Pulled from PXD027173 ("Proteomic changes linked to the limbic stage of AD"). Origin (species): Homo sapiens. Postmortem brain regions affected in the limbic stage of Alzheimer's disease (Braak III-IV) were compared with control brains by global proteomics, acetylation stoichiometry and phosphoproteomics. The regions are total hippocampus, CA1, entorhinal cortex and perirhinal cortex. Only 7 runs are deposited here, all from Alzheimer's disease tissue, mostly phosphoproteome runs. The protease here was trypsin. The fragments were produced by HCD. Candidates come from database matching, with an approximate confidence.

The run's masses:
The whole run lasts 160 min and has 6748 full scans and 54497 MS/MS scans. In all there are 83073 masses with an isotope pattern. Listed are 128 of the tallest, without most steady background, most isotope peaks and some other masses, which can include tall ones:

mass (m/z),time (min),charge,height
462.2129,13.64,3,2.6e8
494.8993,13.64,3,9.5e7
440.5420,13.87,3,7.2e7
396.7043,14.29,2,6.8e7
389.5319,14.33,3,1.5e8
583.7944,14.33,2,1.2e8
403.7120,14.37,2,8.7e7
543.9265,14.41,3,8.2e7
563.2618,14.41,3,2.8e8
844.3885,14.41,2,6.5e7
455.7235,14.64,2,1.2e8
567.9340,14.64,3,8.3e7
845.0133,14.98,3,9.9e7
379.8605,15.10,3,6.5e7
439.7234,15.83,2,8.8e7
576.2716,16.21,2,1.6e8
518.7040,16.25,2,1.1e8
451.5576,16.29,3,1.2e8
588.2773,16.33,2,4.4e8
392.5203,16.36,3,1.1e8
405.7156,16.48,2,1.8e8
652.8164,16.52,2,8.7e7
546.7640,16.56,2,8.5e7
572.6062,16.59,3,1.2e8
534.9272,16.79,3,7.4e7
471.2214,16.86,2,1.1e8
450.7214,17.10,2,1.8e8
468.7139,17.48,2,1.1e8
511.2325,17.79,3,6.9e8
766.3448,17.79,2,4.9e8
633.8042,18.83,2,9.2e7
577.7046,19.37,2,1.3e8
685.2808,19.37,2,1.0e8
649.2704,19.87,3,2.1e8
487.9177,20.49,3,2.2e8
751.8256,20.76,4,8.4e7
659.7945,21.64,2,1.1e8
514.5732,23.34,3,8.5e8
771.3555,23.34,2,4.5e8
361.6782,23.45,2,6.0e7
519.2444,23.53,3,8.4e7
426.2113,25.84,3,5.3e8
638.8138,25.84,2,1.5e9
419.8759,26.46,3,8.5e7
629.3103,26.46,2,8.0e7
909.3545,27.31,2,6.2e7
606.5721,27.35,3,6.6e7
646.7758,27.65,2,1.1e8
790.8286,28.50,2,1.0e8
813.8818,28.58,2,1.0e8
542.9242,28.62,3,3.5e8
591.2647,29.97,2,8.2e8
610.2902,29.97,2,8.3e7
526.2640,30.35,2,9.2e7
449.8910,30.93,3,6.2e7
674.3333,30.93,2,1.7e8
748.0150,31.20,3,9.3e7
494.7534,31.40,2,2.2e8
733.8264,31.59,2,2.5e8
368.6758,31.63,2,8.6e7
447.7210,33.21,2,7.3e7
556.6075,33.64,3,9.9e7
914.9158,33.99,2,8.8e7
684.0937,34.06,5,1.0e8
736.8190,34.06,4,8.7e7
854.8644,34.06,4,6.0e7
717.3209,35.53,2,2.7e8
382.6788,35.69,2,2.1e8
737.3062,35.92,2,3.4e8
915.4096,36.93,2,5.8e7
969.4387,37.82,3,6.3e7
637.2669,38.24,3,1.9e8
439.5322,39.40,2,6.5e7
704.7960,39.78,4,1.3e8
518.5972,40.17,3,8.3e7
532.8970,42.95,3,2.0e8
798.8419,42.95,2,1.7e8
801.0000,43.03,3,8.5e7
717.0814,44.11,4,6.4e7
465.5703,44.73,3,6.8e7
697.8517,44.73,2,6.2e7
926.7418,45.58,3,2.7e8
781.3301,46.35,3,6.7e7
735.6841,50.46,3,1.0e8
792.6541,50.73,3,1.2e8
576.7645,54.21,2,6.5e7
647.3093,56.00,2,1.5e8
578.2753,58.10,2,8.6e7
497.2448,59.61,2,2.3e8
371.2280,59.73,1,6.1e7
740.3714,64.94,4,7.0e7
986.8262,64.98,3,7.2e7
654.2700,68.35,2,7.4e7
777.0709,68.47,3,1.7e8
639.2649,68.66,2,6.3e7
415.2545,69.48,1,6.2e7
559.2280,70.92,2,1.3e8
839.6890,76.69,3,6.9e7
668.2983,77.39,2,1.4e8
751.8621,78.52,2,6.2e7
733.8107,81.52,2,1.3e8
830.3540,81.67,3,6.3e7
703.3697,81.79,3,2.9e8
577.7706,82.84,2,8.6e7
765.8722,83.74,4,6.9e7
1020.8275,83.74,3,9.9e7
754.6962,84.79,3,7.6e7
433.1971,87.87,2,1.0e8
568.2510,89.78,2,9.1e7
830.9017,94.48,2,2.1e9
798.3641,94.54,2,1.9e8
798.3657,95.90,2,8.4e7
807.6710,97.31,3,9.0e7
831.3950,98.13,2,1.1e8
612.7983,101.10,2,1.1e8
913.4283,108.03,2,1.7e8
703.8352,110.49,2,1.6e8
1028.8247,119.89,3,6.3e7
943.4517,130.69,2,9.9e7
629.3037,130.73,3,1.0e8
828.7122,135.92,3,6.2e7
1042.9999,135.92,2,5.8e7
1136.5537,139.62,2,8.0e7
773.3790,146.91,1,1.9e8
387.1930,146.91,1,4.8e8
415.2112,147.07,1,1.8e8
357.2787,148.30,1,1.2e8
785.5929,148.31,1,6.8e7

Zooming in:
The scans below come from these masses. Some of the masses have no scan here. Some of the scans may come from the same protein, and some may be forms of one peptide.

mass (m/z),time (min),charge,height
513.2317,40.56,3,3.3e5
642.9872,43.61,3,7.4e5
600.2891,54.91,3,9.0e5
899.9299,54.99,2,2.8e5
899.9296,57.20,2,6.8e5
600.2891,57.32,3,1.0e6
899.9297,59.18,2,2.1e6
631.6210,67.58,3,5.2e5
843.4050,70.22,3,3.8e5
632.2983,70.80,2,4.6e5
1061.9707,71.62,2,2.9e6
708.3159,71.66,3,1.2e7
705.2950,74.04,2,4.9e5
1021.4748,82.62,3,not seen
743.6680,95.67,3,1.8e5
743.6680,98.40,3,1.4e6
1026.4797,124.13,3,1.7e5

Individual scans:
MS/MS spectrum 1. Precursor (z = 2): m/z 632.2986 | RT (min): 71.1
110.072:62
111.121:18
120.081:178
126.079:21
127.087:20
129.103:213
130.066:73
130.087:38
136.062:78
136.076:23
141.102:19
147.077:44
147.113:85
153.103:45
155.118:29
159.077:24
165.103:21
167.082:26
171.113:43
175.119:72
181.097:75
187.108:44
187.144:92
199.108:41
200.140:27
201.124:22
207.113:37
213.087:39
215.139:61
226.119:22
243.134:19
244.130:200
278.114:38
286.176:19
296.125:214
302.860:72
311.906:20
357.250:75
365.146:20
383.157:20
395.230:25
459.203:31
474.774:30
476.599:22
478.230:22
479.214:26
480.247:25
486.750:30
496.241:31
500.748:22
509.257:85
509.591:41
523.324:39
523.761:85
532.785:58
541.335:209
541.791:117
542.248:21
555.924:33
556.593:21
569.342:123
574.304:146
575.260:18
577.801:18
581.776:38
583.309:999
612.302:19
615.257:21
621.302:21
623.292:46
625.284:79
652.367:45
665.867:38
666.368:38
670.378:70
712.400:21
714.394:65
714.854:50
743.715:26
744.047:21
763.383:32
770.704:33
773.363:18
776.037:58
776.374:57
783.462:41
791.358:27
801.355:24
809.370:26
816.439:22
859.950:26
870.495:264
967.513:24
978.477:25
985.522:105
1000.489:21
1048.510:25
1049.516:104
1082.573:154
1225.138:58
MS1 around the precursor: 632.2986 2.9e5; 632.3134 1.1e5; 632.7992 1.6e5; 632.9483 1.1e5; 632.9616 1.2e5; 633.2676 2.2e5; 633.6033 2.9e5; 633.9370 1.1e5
Best match: T[+79.9663]PDSLEPSPLK 99%
What each peak is: 129.103 y1-H2O, 130.087 y1-NH3, 147.113 y1, 181.097 b2-H3PO4, 201.124 internal SL, 213.087 internal PD, 215.139 internal LE-CO, 243.134 internal LE, 296.125 b3-H3PO4, 357.250 y3, 383.157 b4-H3PO4, 395.230 internal PSPL, 496.241 b5-H3PO4, 523.324 y5-H2O, 532.785 y10-H2O 2+, 541.335 y5, 541.791 y10 2+, 542.248 internal PDSLE, 583.309 precursor-H3PO4 2+, 623.292 precursor-H2O 2+, 625.284 b6-H3PO4, 652.367 y6-H2O, 670.378 y6, 783.462 y7, 809.370 b8-H3PO4, 870.495 y8, 967.513 y9-H2O, 985.522 y9, 1082.573 y10

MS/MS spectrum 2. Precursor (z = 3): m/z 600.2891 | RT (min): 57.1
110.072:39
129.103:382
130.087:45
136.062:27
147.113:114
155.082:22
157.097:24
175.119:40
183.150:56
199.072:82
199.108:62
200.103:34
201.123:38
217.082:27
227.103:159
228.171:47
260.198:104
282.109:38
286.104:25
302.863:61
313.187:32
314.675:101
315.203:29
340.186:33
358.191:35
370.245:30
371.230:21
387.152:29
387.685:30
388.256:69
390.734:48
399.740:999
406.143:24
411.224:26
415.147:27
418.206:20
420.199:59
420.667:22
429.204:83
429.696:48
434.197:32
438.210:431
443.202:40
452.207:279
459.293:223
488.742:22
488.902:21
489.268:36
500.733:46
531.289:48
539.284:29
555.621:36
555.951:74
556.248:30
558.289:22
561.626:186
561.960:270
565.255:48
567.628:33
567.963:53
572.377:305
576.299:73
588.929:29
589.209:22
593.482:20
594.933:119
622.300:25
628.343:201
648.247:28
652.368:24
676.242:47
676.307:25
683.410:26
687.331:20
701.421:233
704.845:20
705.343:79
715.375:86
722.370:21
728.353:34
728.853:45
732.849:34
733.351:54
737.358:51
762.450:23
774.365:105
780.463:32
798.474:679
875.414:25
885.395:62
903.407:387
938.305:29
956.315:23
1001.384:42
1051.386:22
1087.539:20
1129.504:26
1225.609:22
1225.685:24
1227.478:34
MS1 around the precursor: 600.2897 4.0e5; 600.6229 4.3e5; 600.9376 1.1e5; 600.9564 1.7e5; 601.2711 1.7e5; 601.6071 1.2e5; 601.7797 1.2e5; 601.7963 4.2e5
Best match: KVSSSSES[+79.9663]EPELAQLK 99%
What each peak is: 129.103 y1-H2O, 130.087 y1-NH3, 147.113 y1, 199.072 internal SE-H2O, 199.108 internal EP-CO, 200.103 internal AQ, 217.082 internal SE, 227.103 internal EP, 228.171 b2, 260.198 y2, 313.187 internal LAQ, 315.203 b3, 340.186 internal PEL, 370.245 y3-H2O, 371.230 y3-NH3, 387.685 b8-H3PO4 2+, 388.256 y3, 390.734 y7-H2O 2+, 399.740 y7 2+, 411.224 internal PELA, 452.207 b9-H3PO4 2+, 459.293 y4, 489.268 b5, 500.733 b10-H3PO4 2+, 539.284 internal PELAQ, 558.289 b6-H2O, 565.255 b11-H3PO4 2+, 567.628 precursor-H3PO4 3+, 567.963 precursor-H3PO4 3+ isotope, 572.377 y5, 576.299 b6, 652.368 internal PELAQL, 683.410 y6-H2O, 687.331 b7-H2O, 701.421 y6, 705.343 b7, 737.358 y14-H3PO4 2+, 774.365 b8-H3PO4, 780.463 y7-H2O, 798.474 y7, 903.407 b9-H3PO4, 1001.384 b9, 1129.504 b11-H3PO4, 1227.478 b11

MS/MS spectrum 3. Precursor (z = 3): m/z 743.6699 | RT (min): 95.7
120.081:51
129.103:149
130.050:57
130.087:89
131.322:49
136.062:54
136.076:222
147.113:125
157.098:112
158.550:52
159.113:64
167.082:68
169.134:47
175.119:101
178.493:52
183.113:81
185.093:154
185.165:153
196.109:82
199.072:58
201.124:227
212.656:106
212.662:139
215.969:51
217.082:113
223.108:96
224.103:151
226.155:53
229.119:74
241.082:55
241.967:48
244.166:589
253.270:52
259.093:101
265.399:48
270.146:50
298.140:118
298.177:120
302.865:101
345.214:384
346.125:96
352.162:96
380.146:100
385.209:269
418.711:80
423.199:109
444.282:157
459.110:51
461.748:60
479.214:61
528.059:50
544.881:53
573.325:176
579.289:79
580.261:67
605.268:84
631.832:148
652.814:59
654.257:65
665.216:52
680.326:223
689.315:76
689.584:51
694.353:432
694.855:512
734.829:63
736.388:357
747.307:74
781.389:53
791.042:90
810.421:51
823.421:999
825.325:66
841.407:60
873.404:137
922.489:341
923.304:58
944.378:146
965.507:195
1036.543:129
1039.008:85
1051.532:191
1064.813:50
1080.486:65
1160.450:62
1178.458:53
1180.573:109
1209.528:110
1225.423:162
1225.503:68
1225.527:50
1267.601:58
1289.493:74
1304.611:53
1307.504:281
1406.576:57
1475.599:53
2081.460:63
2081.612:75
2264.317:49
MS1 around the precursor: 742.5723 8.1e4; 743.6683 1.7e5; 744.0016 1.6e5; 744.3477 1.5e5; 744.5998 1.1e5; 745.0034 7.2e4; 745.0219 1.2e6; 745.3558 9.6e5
Best match: SPLSPDT[+79.9663]PSSEEVSYEVTPK 90%; or SPLSPDTPS[+79.9663]SEEVSYEVTPK 5%
The fragments leave the site open.
What each peak is (first sequence): 129.103 y1-H2O, 130.087 y1-NH3, 136.076 imm. Y, 147.113 y1, 157.098 a2, 167.082 b2-H2O, 183.113 internal LS-H2O, 185.093 b2, 199.072 internal SE-H2O, 201.124 internal LS, 217.082 internal SE, 226.155 y2-H2O, 229.119 internal EV, 241.082 internal EE-H2O, 244.166 y2, 259.093 internal EE, 298.177 b3, 345.214 y3, 346.125 internal SEE, 380.146 internal SYE, 385.209 b4, 444.282 y4, 461.748 y8 2+, 479.214 internal EVSY, 573.325 y5, 665.216 internal PDT[+79.9663]PSS, 680.326 b7-H3PO4, 736.388 y6, 823.421 y7, 922.489 y8, 944.378 b9-H2O, 1051.532 y9, 1080.486 b11-H3PO4, 1160.450 b11-H2O, 1178.458 b11, 1180.573 y10, 1209.528 b12-H3PO4, 1267.601 y11, 1289.493 b12-H2O, 1307.504 b12, 1406.576 b13, 1475.599 b14-H2O

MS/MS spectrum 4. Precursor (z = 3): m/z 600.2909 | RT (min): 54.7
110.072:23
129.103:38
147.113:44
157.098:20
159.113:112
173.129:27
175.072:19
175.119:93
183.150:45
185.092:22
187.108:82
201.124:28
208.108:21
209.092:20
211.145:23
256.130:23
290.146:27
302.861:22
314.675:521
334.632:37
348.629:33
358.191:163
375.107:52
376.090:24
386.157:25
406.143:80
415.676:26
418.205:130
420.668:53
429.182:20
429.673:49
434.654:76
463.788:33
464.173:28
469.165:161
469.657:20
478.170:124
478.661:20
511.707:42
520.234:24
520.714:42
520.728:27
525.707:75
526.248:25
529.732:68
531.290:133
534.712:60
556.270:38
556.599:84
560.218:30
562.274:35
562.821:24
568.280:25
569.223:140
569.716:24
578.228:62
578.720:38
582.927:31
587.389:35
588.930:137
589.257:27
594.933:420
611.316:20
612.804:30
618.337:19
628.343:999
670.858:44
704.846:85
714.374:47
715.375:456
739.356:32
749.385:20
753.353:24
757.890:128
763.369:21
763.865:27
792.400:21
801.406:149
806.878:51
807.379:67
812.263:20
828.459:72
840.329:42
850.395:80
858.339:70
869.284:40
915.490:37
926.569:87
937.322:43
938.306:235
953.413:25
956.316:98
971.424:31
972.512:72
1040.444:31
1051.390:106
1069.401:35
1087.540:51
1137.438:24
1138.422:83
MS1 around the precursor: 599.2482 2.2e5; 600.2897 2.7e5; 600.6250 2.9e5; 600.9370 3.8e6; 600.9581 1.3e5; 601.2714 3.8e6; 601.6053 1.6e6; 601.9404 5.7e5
Best match: VSSSSES[+79.9663]EPELAQLKK 85%; or something else 15%
What each peak is: 129.103 y1-H2O, 147.113 y1, 159.113 a2, 187.108 b2, 256.130 b3-H2O, 463.788 y8 2+, 562.821 y10-H3PO4 2+, 587.389 y5, 670.858 y12-H3PO4 2+, 714.374 y13-H3PO4 2+, 757.890 y14-H3PO4 2+, 763.369 y13 2+, 763.865 y13 2+ isotope, 801.406 y15-H3PO4 2+, 806.878 y14 2+, 807.379 y14 2+ isotope, 850.395 y15 2+, 926.569 y8

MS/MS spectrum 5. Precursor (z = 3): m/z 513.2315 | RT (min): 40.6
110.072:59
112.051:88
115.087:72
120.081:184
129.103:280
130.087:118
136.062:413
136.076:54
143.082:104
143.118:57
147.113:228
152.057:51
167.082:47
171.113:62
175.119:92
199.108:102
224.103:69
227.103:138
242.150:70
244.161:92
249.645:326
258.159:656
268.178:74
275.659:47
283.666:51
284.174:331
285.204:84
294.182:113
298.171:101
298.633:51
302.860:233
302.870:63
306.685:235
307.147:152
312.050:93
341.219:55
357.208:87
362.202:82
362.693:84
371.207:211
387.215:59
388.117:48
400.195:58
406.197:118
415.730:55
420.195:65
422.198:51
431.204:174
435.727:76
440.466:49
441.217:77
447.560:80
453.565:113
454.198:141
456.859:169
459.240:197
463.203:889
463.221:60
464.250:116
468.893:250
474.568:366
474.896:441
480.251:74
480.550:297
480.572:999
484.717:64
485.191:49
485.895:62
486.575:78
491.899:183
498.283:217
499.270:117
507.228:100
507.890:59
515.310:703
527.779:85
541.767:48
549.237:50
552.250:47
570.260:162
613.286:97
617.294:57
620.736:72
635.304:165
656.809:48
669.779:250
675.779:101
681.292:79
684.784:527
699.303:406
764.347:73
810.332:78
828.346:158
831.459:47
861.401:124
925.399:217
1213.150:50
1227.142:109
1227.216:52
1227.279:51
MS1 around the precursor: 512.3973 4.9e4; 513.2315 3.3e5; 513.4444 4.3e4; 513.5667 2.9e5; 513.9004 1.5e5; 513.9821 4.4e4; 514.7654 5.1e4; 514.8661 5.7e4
Best match: KRFT[+79.9663]PEEEM[+15.9949]FK 99%
What each peak is: 120.081 imm. F, 129.103 y1-H2O, 130.087 y1-NH3, 147.113 y1, 199.108 internal PE-CO, 227.103 internal PE, 258.159 b4-H3PO4 2+, 268.178 b2-NH3, 285.204 b2, 294.182 y2, 298.633 b4-NH3 2+, 306.685 b5-H3PO4 2+, 307.147 b4 2+, 371.207 b6-H3PO4 2+, 420.195 b6 2+, 431.204 y7-CH4SO 2+, 435.727 b7-H3PO4 2+, 441.217 y3, 454.198 y7-H2O 2+, 463.203 y7 2+, 480.572 precursor-H3PO4 3+, 484.717 b7 2+, 485.191 internal RFT[+79.9663], 491.899 precursor-CH4SO 3+, 507.228 precursor-H2O 3+, 515.310 b4-H3PO4, 549.237 b8 2+, 552.250 y4-H2O, 570.260 y4, 613.286 b4, 635.304 y5-CH4SO, 681.292 y5-H2O, 699.303 y5, 764.347 y6-CH4SO, 810.332 y6-H2O, 828.346 y6, 861.401 y7-CH4SO, 925.399 y7

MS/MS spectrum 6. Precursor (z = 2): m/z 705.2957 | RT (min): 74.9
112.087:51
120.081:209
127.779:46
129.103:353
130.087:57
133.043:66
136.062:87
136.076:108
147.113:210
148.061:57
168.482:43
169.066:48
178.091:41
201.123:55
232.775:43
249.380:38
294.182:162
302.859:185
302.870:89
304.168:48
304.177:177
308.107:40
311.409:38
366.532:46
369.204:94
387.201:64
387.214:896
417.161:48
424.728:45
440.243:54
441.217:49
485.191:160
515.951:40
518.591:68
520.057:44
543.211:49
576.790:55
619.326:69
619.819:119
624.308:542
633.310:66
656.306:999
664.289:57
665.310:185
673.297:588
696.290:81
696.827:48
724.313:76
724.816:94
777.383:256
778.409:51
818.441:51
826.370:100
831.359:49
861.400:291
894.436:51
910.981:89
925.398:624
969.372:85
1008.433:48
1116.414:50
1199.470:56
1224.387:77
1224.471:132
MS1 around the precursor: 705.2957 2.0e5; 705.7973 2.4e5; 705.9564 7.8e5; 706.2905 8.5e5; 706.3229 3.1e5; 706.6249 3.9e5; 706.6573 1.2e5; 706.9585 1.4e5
Relative to scan 5, the neutral mass is about 128.10 Da lighter. Shared peaks include that scan's y1, y2, y3 and y7. Moved by the same mass: scan 5's b4 to 485.191 (b3 here).
Best match: RFT[+79.9663]PEEEM[+15.9949]FK 99%
What each peak is: 112.087 imm. R-NH3, 120.081 imm. F, 129.103 y1-H2O, 130.087 y1-NH3, 147.113 y1, 294.182 y2, 304.177 b2, 387.214 b3-H3PO4, 441.217 y3, 485.191 b3, 656.306 precursor-H3PO4 2+, 673.297 precursor-CH4SO 2+, 696.290 precursor-H2O 2+, 861.400 y7-CH4SO, 925.398 y7, 969.372 b7, 1008.433 y8-H3PO4, 1116.414 b8

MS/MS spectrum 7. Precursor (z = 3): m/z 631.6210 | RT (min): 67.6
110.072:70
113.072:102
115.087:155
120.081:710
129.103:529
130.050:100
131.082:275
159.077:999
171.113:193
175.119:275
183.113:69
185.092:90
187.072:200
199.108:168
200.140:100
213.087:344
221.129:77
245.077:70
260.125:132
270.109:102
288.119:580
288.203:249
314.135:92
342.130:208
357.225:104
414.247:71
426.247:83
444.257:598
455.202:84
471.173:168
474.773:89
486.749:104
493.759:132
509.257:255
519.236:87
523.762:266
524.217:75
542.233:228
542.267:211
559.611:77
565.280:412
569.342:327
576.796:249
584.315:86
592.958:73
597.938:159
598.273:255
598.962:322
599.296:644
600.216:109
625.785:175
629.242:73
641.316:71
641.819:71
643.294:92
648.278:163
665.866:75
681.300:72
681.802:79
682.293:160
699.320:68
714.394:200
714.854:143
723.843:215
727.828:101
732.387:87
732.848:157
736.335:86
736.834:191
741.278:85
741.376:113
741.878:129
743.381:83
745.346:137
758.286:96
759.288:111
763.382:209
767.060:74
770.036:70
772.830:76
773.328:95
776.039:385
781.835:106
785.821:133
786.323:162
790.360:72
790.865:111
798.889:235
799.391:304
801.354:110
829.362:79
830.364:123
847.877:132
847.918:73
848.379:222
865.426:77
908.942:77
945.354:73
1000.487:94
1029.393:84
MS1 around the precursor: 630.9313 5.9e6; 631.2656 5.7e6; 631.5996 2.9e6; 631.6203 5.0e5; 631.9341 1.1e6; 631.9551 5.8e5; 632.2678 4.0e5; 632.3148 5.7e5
Best match: TPDSLEPS[+79.9663]PLKESPC[+57.0215]R 99%
What each peak is: 171.113 a2, 175.119 y1, 199.108 b2, 260.125 y4 2+, 314.135 b3, 493.759 y8 2+, 519.236 y4, 576.796 y10-H3PO4 2+, 597.938 y15 3+, 598.273 y15 3+ isotope, 598.962 precursor-H3PO4 3+, 599.296 precursor-H3PO4 3+ isotope, 625.785 y10 2+, 641.316 y11-H3PO4 2+, 641.819 y11-H3PO4 2+ isotope, 643.294 b6, 648.278 y5, 681.300 y11-H2O 2+, 681.802 y11-H2O 2+ isotope, 741.376 y13-H3PO4 2+, 741.878 y13-H3PO4 2+ isotope, 790.360 y13 2+, 790.865 y13 2+ isotope, 798.889 y14-H3PO4 2+, 799.391 y14-H3PO4 2+ isotope, 847.877 y14 2+, 848.379 y14 2+ isotope

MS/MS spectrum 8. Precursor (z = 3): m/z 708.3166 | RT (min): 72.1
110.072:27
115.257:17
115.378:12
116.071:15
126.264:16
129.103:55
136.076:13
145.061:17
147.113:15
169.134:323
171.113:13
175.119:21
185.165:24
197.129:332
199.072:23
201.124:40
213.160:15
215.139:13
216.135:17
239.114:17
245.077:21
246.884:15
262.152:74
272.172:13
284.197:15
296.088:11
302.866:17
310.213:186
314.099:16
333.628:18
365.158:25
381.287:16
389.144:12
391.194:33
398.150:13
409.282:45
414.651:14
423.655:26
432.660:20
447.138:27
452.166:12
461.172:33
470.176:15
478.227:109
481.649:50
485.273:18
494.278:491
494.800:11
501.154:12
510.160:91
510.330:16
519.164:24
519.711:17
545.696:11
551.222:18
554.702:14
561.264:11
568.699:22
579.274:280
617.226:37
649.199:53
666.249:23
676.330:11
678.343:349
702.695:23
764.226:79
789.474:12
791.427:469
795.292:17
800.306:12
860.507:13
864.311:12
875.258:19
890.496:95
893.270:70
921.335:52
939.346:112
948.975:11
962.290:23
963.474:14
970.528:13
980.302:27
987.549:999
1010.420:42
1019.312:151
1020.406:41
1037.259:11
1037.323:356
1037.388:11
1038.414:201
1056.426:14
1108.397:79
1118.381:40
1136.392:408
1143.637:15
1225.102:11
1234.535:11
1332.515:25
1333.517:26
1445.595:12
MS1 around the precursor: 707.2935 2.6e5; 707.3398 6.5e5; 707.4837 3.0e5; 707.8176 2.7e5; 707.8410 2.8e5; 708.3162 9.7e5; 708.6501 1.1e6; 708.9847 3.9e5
Best match: HTGS[+79.9663]GEDESGVPVLVTSESR 90%; or HT[+79.9663]GSGEDESGVPVLVTSESR 5%
The fragments leave the site open.
What each peak is (first sequence): 110.072 imm. H, 145.061 internal SG, 169.134 internal VP-CO, 175.119 y1, 185.165 internal VL-CO, 197.129 internal VP, 201.124 internal VT, 213.160 internal VL, 239.114 b2, 245.077 internal ED, 262.152 y2, 310.213 internal PVL, 333.628 b7-H3PO4 2+, 365.158 b4-H3PO4, 391.194 y3, 398.150 b8-H3PO4 2+, 409.282 internal VPVL, 447.138 b8 2+, 470.176 b10-H3PO4 2+, 478.227 y4, 481.649 b9-H2O 2+, 485.273 y9-H2O 2+, 494.278 y9 2+, 510.160 b10-H2O 2+, 510.330 internal PVLVT, 519.164 b10 2+, 519.711 b11-H3PO4 2+, 551.222 b6-H3PO4, 561.264 y5-H2O, 568.699 b11 2+, 579.274 y5, 617.226 b12 2+, 649.199 b6, 666.249 b7-H3PO4, 678.343 y6, 764.226 b7, 791.427 y7, 795.292 b8-H3PO4, 875.258 b8-H2O, 890.496 y8, 893.270 b8, 939.346 b10-H3PO4, 962.290 b9-H2O, 970.528 y9-NH3, 980.302 b9, 987.549 y9, 1019.312 b10-H2O, 1037.323 b10, 1038.414 b11-H3PO4, 1108.397 a11, 1118.381 b11-H2O, 1136.392 b11, 1143.637 y11, 1234.535 b13-H3PO4, 1332.515 b13, 1333.517 b13 isotope, 1445.595 b14

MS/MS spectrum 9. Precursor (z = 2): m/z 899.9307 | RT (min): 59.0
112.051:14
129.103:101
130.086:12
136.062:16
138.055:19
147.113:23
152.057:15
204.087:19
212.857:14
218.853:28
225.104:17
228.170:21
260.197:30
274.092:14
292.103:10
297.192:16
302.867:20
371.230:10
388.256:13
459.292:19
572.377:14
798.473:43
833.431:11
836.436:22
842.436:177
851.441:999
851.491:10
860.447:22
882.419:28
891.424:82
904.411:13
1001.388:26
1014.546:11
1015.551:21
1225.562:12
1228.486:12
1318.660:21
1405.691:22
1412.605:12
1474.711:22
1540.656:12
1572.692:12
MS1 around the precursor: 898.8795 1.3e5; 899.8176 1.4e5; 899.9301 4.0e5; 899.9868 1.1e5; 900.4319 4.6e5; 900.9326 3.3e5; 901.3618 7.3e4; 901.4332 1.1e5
Best match: KVS[+79.9663]SSSESEPELAQLK 40%; or KVSSS[+79.9663]SESEPELAQLK 20%; or KVSSSS[+79.9663]ESEPELAQLK 20%; or KVSS[+79.9663]SSESEPELAQLK 15%
The fragments leave the site open.
What each peak is (first sequence): 129.103 y1-H2O, 130.086 y1-NH3, 147.113 y1, 228.170 b2, 260.197 y2, 297.192 b3-H3PO4, 371.230 y3-NH3, 388.256 y3, 459.292 y4, 572.377 y5, 798.473 y7, 1001.388 b9, 1014.546 y9

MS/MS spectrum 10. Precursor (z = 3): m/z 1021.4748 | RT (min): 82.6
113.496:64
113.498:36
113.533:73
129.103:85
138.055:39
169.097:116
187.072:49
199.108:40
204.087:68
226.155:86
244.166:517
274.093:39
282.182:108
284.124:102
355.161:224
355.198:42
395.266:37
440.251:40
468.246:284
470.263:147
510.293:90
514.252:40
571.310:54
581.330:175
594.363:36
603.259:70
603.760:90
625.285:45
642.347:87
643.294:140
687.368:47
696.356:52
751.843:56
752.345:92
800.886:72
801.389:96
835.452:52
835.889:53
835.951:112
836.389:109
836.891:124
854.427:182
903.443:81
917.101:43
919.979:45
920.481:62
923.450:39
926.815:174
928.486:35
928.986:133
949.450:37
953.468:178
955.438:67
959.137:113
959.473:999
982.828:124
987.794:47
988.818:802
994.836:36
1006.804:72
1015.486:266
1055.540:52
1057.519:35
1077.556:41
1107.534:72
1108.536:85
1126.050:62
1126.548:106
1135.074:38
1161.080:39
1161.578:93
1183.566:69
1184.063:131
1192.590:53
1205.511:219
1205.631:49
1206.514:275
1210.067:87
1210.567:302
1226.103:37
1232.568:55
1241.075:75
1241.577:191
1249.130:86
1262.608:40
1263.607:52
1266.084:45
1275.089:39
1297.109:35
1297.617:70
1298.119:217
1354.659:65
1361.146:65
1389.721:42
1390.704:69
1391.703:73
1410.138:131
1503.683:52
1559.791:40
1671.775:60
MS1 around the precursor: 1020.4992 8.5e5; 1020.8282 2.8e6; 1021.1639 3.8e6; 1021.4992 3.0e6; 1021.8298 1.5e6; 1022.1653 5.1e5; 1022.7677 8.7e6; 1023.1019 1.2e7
Best match: TPDSLEPSPLKESPC[+57.0215]RDSLESS[+79.9663]PVEPK as its M+1 isotope 20%; or TPDSLEPSPLKES[+79.9663]PC[+57.0215]RDSLESSPVEPK as its M+1 isotope 20%; or TPDSLEPSPLKESPC[+57.0215]RDSLES[+79.9663]SPVEPK as its M+1 isotope 10%; or TPDSLEPS[+79.9663]PLKESPC[+57.0215]RDSLESSPVEPK as its M+1 isotope 10%; or something else 40%
The fragments leave the site open.
What each peak is (first sequence): 129.103 y1-H2O, 199.108 b2, 226.155 y2-H2O, 244.166 y2, 355.198 y3-H2O, 514.252 b5, 625.285 b6-H2O, 643.294 b6, 854.427 y8-H3PO4, 1161.080 y21-H3PO4 2+, 1161.578 y21-H3PO4 2+ isotope, 1210.067 y21 2+, 1210.567 y21 2+ isotope, 1266.084 y22-NH3 2+

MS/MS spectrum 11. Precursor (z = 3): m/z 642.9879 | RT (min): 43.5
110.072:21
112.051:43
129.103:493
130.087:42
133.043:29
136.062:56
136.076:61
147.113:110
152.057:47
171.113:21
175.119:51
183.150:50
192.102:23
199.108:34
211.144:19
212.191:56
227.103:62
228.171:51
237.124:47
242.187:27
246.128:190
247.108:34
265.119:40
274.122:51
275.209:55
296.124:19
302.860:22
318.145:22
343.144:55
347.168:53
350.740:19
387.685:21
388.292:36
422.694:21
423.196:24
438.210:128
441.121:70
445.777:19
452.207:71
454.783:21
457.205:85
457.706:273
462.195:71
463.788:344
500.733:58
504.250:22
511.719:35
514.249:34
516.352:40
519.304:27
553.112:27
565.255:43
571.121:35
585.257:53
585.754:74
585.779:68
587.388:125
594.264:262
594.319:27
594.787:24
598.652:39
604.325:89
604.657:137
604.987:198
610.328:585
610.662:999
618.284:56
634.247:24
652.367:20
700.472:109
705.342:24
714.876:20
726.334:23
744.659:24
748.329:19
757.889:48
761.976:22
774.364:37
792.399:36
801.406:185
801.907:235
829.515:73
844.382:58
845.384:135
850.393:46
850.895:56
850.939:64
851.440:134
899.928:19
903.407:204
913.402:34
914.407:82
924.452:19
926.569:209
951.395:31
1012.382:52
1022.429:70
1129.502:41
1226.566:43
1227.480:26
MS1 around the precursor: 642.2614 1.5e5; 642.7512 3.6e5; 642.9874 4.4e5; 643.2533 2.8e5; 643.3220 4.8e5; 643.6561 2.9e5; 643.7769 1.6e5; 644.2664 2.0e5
Relative to scan 4, this peptide measures about 128.09 Da heavier. The peaks in common include scan 4's y1, y5, y8, y8 2+ and y15 2+.
Best match: KVSSSSES[+79.9663]EPELAQLKK 90%
What each peak is: 129.103 y1-H2O, 130.087 y1-NH3, 147.113 y1, 211.144 b2-NH3, 228.171 b2, 275.209 y2, 350.740 y6 2+, 387.685 b8-H3PO4 2+, 388.292 y3, 452.207 b9-H3PO4 2+, 454.783 y8-H2O 2+, 463.788 y8 2+, 500.733 b10-H3PO4 2+, 516.352 y4, 519.304 y9-H2O 2+, 565.255 b11-H3PO4 2+, 587.388 y5, 610.328 precursor-H3PO4 3+, 610.662 precursor-H3PO4 3+ isotope, 652.367 internal PELAQL, 700.472 y6, 705.342 b7, 757.889 y14-H3PO4 2+, 774.364 b8-H3PO4, 801.406 y15-H3PO4 2+, 801.907 y15-H3PO4 2+ isotope, 829.515 y7, 850.393 y15 2+, 850.895 y15 2+ isotope, 850.939 y16-H3PO4 2+, 899.928 y16 2+, 903.407 b9-H3PO4, 926.569 y8, 1129.502 b11-H3PO4, 1227.480 b11

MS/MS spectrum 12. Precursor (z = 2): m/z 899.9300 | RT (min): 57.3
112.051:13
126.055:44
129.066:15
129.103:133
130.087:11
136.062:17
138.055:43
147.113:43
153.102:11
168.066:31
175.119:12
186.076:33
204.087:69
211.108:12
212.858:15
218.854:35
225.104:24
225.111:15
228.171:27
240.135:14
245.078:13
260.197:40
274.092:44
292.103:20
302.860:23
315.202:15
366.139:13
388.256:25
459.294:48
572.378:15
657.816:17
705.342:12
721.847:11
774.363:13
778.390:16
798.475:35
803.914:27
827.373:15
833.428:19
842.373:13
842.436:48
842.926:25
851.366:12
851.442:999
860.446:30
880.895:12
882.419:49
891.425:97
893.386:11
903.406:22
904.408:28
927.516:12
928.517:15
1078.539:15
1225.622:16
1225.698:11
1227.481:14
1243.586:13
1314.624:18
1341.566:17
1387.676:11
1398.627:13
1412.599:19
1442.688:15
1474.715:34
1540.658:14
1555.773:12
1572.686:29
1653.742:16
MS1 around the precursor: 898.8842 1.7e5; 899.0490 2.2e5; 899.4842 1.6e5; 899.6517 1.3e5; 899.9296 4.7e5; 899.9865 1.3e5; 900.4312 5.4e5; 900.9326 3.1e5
The same neutral mass as scan 2, at another charge and at about the same time. Shared peaks include that scan's b7, b11, y1, y2, y3, y4, y5 and y7.
Best match: KVSSSSES[+79.9663]EPELAQLK 95%
What each peak is: 129.103 y1-H2O, 130.087 y1-NH3, 147.113 y1, 228.171 b2, 260.197 y2, 315.202 b3, 388.256 y3, 459.294 y4, 572.378 y5, 705.342 b7, 774.363 b8-H3PO4, 798.475 y7, 827.373 y15-NH3 2+, 903.406 b9-H3PO4, 927.516 y8, 1227.481 b11, 1653.742 y15-NH3

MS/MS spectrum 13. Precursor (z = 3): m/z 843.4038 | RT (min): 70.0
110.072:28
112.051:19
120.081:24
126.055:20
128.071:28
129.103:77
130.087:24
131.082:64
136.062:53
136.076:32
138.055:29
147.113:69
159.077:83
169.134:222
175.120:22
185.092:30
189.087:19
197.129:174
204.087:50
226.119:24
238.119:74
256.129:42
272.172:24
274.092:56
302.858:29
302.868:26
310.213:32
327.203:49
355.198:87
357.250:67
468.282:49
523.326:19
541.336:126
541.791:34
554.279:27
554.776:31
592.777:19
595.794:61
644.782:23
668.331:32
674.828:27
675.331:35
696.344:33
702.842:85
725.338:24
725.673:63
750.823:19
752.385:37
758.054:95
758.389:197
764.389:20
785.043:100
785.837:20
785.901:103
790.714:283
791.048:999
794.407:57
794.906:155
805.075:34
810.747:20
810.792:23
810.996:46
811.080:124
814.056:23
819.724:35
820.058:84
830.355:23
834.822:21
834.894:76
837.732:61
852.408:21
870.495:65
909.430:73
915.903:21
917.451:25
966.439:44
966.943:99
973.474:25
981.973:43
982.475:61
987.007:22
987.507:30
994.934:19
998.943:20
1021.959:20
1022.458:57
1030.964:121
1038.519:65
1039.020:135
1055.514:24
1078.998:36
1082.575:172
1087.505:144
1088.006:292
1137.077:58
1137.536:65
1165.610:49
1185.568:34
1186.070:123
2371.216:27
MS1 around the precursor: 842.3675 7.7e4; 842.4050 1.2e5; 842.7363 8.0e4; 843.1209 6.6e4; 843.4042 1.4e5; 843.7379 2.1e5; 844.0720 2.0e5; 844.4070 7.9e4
Against scan 1, this peptide measures about 1264.61 Da heavier. The peaks in common include that scan's y1, y3, y5, y8, y10 and y10 2+.
Best match: ASPVLEDNSSHKT[+79.9663]PDSLEPSPLK 98%
What each peak is: 110.072 imm. H, 129.103 y1-H2O, 130.087 y1-NH3, 131.082 a2, 147.113 y1, 159.077 b2, 238.119 b3-H2O, 256.129 b3, 310.213 internal PVL, 327.203 a4, 355.198 b4, 357.250 y3, 468.282 b5, 523.326 y5-H2O, 541.336 y5, 541.791 y10 2+, 554.279 internal PVLED, 668.331 internal PVLEDN, 674.828 b13-H3PO4 2+, 675.331 b13-H3PO4 2+ isotope, 696.344 y12 2+, 790.714 y21 3+, 810.747 precursor-H3PO4 3+, 819.724 y22 3+, 820.058 y22 3+ isotope, 837.732 precursor-NH3 3+, 870.495 y8, 917.451 y17-H3PO4 2+, 966.439 y17 2+, 966.943 y17 2+ isotope, 981.973 y18-H3PO4 2+, 982.475 y18-H3PO4 2+ isotope, 1021.959 y18-H2O 2+, 1022.458 y18-NH3 2+, 1030.964 y18 2+, 1038.519 y19-H3PO4 2+, 1039.020 y19-H3PO4 2+ isotope, 1078.998 y19-NH3 2+, 1082.575 y10, 1087.505 y19 2+, 1088.006 y19 2+ isotope, 1165.610 y11-H3PO4, 1185.568 y21 2+

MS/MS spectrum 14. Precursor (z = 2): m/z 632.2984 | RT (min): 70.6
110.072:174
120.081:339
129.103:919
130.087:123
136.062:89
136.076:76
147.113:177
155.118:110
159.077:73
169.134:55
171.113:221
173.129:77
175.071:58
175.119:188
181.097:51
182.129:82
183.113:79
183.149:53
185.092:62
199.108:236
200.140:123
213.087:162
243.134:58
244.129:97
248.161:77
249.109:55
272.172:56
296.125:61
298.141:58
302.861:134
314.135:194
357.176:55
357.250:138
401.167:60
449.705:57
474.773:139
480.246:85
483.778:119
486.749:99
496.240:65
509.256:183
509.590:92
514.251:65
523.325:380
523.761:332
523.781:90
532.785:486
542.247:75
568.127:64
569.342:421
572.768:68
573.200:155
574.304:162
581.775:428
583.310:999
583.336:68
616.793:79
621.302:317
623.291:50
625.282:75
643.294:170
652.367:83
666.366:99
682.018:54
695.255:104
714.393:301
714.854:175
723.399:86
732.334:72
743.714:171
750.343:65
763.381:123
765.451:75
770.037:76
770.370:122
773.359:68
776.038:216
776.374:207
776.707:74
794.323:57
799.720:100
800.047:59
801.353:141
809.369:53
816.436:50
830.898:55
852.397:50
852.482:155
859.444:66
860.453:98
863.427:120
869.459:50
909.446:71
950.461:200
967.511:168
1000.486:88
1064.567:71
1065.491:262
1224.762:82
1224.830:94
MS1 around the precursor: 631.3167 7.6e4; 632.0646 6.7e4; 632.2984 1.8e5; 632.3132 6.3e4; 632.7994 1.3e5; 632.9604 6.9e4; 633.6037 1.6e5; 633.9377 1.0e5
Relative to scan 7, this peptide measures about 629.26 Da lighter. Shared peaks include scan 7's b2, b3 and b6.
Best match: TPDSLEPS[+79.9663]PLK 99%
What each peak is: 129.103 y1-H2O, 130.087 y1-NH3, 147.113 y1, 171.113 a2, 181.097 b2-H2O, 185.092 internal PD-CO, 199.108 b2, 213.087 internal PD, 243.134 internal LE, 296.125 b3-H2O, 314.135 b3, 357.250 y3, 401.167 b4, 496.240 b5-H2O, 514.251 b5, 523.325 y5-H3PO4, 532.785 y10-H3PO4 2+, 542.247 internal PDSLE, 572.768 y10-H2O 2+, 581.775 y10 2+, 583.310 precursor-H3PO4 2+, 621.302 y5, 623.291 precursor-H2O 2+, 625.282 b6-H2O, 643.294 b6, 652.367 y6-H3PO4, 732.334 y6-H2O, 750.343 y6, 765.451 y7-H3PO4, 809.369 b8-H3PO4, 852.482 y8-H3PO4, 863.427 y7, 950.461 y8, 967.511 y9-H3PO4, 1064.567 y10-H3PO4, 1065.491 y9

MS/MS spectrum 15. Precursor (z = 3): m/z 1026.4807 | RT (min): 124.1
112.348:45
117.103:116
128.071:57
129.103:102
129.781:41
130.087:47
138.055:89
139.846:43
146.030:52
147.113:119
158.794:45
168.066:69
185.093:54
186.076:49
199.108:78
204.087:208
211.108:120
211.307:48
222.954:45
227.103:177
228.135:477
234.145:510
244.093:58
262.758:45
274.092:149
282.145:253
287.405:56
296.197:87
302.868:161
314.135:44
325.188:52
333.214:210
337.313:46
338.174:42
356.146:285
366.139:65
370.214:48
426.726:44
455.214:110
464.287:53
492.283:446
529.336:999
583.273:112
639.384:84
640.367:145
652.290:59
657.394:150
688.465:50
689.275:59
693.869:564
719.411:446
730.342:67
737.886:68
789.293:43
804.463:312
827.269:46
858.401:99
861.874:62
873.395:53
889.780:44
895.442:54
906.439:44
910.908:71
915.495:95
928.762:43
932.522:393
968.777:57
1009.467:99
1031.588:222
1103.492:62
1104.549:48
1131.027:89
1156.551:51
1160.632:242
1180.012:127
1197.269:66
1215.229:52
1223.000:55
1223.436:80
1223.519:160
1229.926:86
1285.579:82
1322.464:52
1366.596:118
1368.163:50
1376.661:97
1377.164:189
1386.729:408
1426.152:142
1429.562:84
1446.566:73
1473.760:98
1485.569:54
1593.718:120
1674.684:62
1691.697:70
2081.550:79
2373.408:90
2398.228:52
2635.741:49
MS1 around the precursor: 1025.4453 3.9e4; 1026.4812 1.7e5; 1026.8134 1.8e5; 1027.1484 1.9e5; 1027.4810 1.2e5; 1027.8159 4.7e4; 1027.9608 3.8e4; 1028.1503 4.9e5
Best match: VQPPSPLPSSMDS[+79.9663]NSSPEEVQFQPVVSK 35%; or VQPPSPLPSS[+79.9663]MDSNSSPEEVQFQPVVSK 30%; or VQPPSPLPS[+79.9663]SMDSNSSPEEVQFQPVVSK 20%; or VQPPSPLPSSMDSNS[+79.9663]SPEEVQFQPVVSK 10%
The fragments leave the site open.
What each peak is (first sequence): 129.103 y1-H2O, 130.087 y1-NH3, 147.113 y1, 185.093 internal PS, 199.108 internal PE-CO, 211.108 b2-NH3, 227.103 internal PE, 228.135 b2, 234.145 y2, 282.145 internal PPS, 296.197 internal PVV, 314.135 internal SPE, 325.188 b3, 333.214 y3, 356.146 internal PEE, 455.214 internal PEEV, 492.283 internal PPSPL, 529.336 y5, 583.273 internal PEEVQ, 639.384 y6-H2O, 640.367 y6-NH3, 657.394 y6, 693.869 y12 2+, 719.411 b7, 730.342 internal PEEVQF, 804.463 y7, 915.495 y8-NH3, 932.522 y8, 1031.588 y9, 1104.549 b11-NH3, 1131.027 y21-H3PO4 2+, 1160.632 y10, 1180.012 y21 2+, 1376.661 y26-H3PO4 2+, 1377.164 y26-H3PO4 2+ isotope, 1386.729 y12, 1473.760 y13, 1593.718 b16-H3PO4, 1674.684 b16-NH3, 1691.697 b16

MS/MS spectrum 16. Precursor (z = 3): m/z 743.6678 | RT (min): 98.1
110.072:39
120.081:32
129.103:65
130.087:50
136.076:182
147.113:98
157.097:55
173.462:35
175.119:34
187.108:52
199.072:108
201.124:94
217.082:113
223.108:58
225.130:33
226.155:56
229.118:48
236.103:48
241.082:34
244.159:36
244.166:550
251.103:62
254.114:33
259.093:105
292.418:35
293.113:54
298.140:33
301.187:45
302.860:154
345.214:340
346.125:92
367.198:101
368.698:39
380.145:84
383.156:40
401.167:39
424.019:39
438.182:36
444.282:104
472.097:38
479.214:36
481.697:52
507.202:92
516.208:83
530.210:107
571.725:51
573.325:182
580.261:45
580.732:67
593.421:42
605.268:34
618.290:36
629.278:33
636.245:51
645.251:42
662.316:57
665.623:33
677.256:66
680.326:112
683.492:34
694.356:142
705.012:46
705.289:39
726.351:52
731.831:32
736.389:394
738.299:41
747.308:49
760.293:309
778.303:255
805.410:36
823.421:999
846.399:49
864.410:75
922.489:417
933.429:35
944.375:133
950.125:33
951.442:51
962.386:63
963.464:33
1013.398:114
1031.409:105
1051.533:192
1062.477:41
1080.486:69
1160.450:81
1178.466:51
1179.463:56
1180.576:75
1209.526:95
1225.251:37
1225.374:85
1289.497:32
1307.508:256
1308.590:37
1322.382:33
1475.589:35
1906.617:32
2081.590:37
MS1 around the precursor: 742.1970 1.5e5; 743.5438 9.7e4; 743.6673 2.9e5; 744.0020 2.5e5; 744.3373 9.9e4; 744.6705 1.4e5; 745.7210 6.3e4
Same precursor as scan 3, but 2 min later. A modification may sit on another residue here, which would move the fragments between the two sites. The peaks in common include that scan's y3, y4, y5, y6, y7, y8, y9 and y10.
Best match: SPLS[+79.9663]PDTPSSEEVSYEVTPK 60%; or S[+79.9663]PLSPDTPSSEEVSYEVTPK 40%
The fragments leave the site open.
What each peak is (first sequence): 129.103 y1-H2O, 130.087 y1-NH3, 136.076 imm. Y, 147.113 y1, 157.097 a2, 187.108 internal VS, 199.072 internal DT-H2O, 201.124 internal VT, 217.082 internal DT, 223.108 internal SY-CO, 226.155 y2-H2O, 229.118 internal EV, 241.082 internal EE-H2O, 244.166 y2, 251.103 internal SY, 259.093 internal EE, 293.113 internal YE, 345.214 y3, 346.125 internal SEE, 367.198 b4-H3PO4, 368.698 y6 2+, 380.145 internal SYE, 401.167 internal DTPS, 444.282 y4, 479.214 internal EVSY, 530.210 internal PSSEE, 573.325 y5, 629.278 internal PSSEEV, 677.256 b6, 680.326 b7-H3PO4, 726.351 y13 2+, 736.389 y6, 760.293 b7-H2O, 778.303 b7, 805.410 y7-H2O, 823.421 y7, 864.410 b9-H3PO4, 922.489 y8, 944.375 b9-H2O, 951.442 b10-H3PO4, 962.386 b9, 1031.409 b10-H2O, 1051.533 y9, 1062.477 y19-H2O 2+, 1080.486 b11-H3PO4, 1160.450 b11-H2O, 1178.466 b11, 1179.463 b11 isotope, 1180.576 y10, 1209.526 b12-H3PO4, 1289.497 b12-H2O, 1307.508 b12, 1308.590 b13-H3PO4, 1475.589 b14-H2O

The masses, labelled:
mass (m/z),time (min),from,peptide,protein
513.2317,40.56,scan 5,KRFT[+79.9663]PEEEM[+15.9949]FK,ANK2
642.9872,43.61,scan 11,KVSSSSES[+79.9663]EPELAQLKK,ANK2
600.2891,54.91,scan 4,VSSSSES[+79.9663]EPELAQLKK,ANK2
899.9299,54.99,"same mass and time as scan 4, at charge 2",VSSSSES[+79.9663]EPELAQLKK,ANK2
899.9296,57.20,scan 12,KVSSSSES[+79.9663]EPELAQLK,ANK2
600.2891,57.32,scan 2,KVSSSSES[+79.9663]EPELAQLK,ANK2
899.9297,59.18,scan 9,KVS[+79.9663]SSSESEPELAQLK (site uncertain),ANK2
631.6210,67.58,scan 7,TPDSLEPS[+79.9663]PLKESPC[+57.0215]R,ANK2
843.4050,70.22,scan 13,ASPVLEDNSSHKT[+79.9663]PDSLEPSPLK,ANK2
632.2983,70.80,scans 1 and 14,TPDSLEPS[+79.9663]PLK,ANK2
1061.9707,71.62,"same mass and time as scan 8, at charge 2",HTGS[+79.9663]GEDESGVPVLVTSESR (site uncertain),ANK2
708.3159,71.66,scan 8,HTGS[+79.9663]GEDESGVPVLVTSESR (site uncertain),ANK2
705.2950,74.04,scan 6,RFT[+79.9663]PEEEM[+15.9949]FK,ANK2
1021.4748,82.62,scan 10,TPDSLEPSPLKESPC[+57.0215]RDSLESS[+79.9663]PVEPK as its M+1 isotope (only a guess),"ANK2, if the peptide is right"
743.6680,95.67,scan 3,SPLSPDT[+79.9663]PSSEEVSYEVTPK (site uncertain),ANK2
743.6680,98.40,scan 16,SPLS[+79.9663]PDTPSSEEVSYEVTPK (site uncertain),ANK2
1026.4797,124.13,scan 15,VQPPSPLPSSMDS[+79.9663]NSSPEEVQFQPVVSK (site uncertain),ANK2

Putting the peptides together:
- Scans 1, 2, 3, 4, 5, 6, 7, 8, 9, 11, 12, 13, 14, 15 and 16: 11 peptides of Ankyrin-2 (ANK2, Q01484). These scans cover residues 2439-2466, 2534-2553, 2580-2590, 2639-2675 and 2689-2716 of its 3957 residues. Scan 10 may belong here too.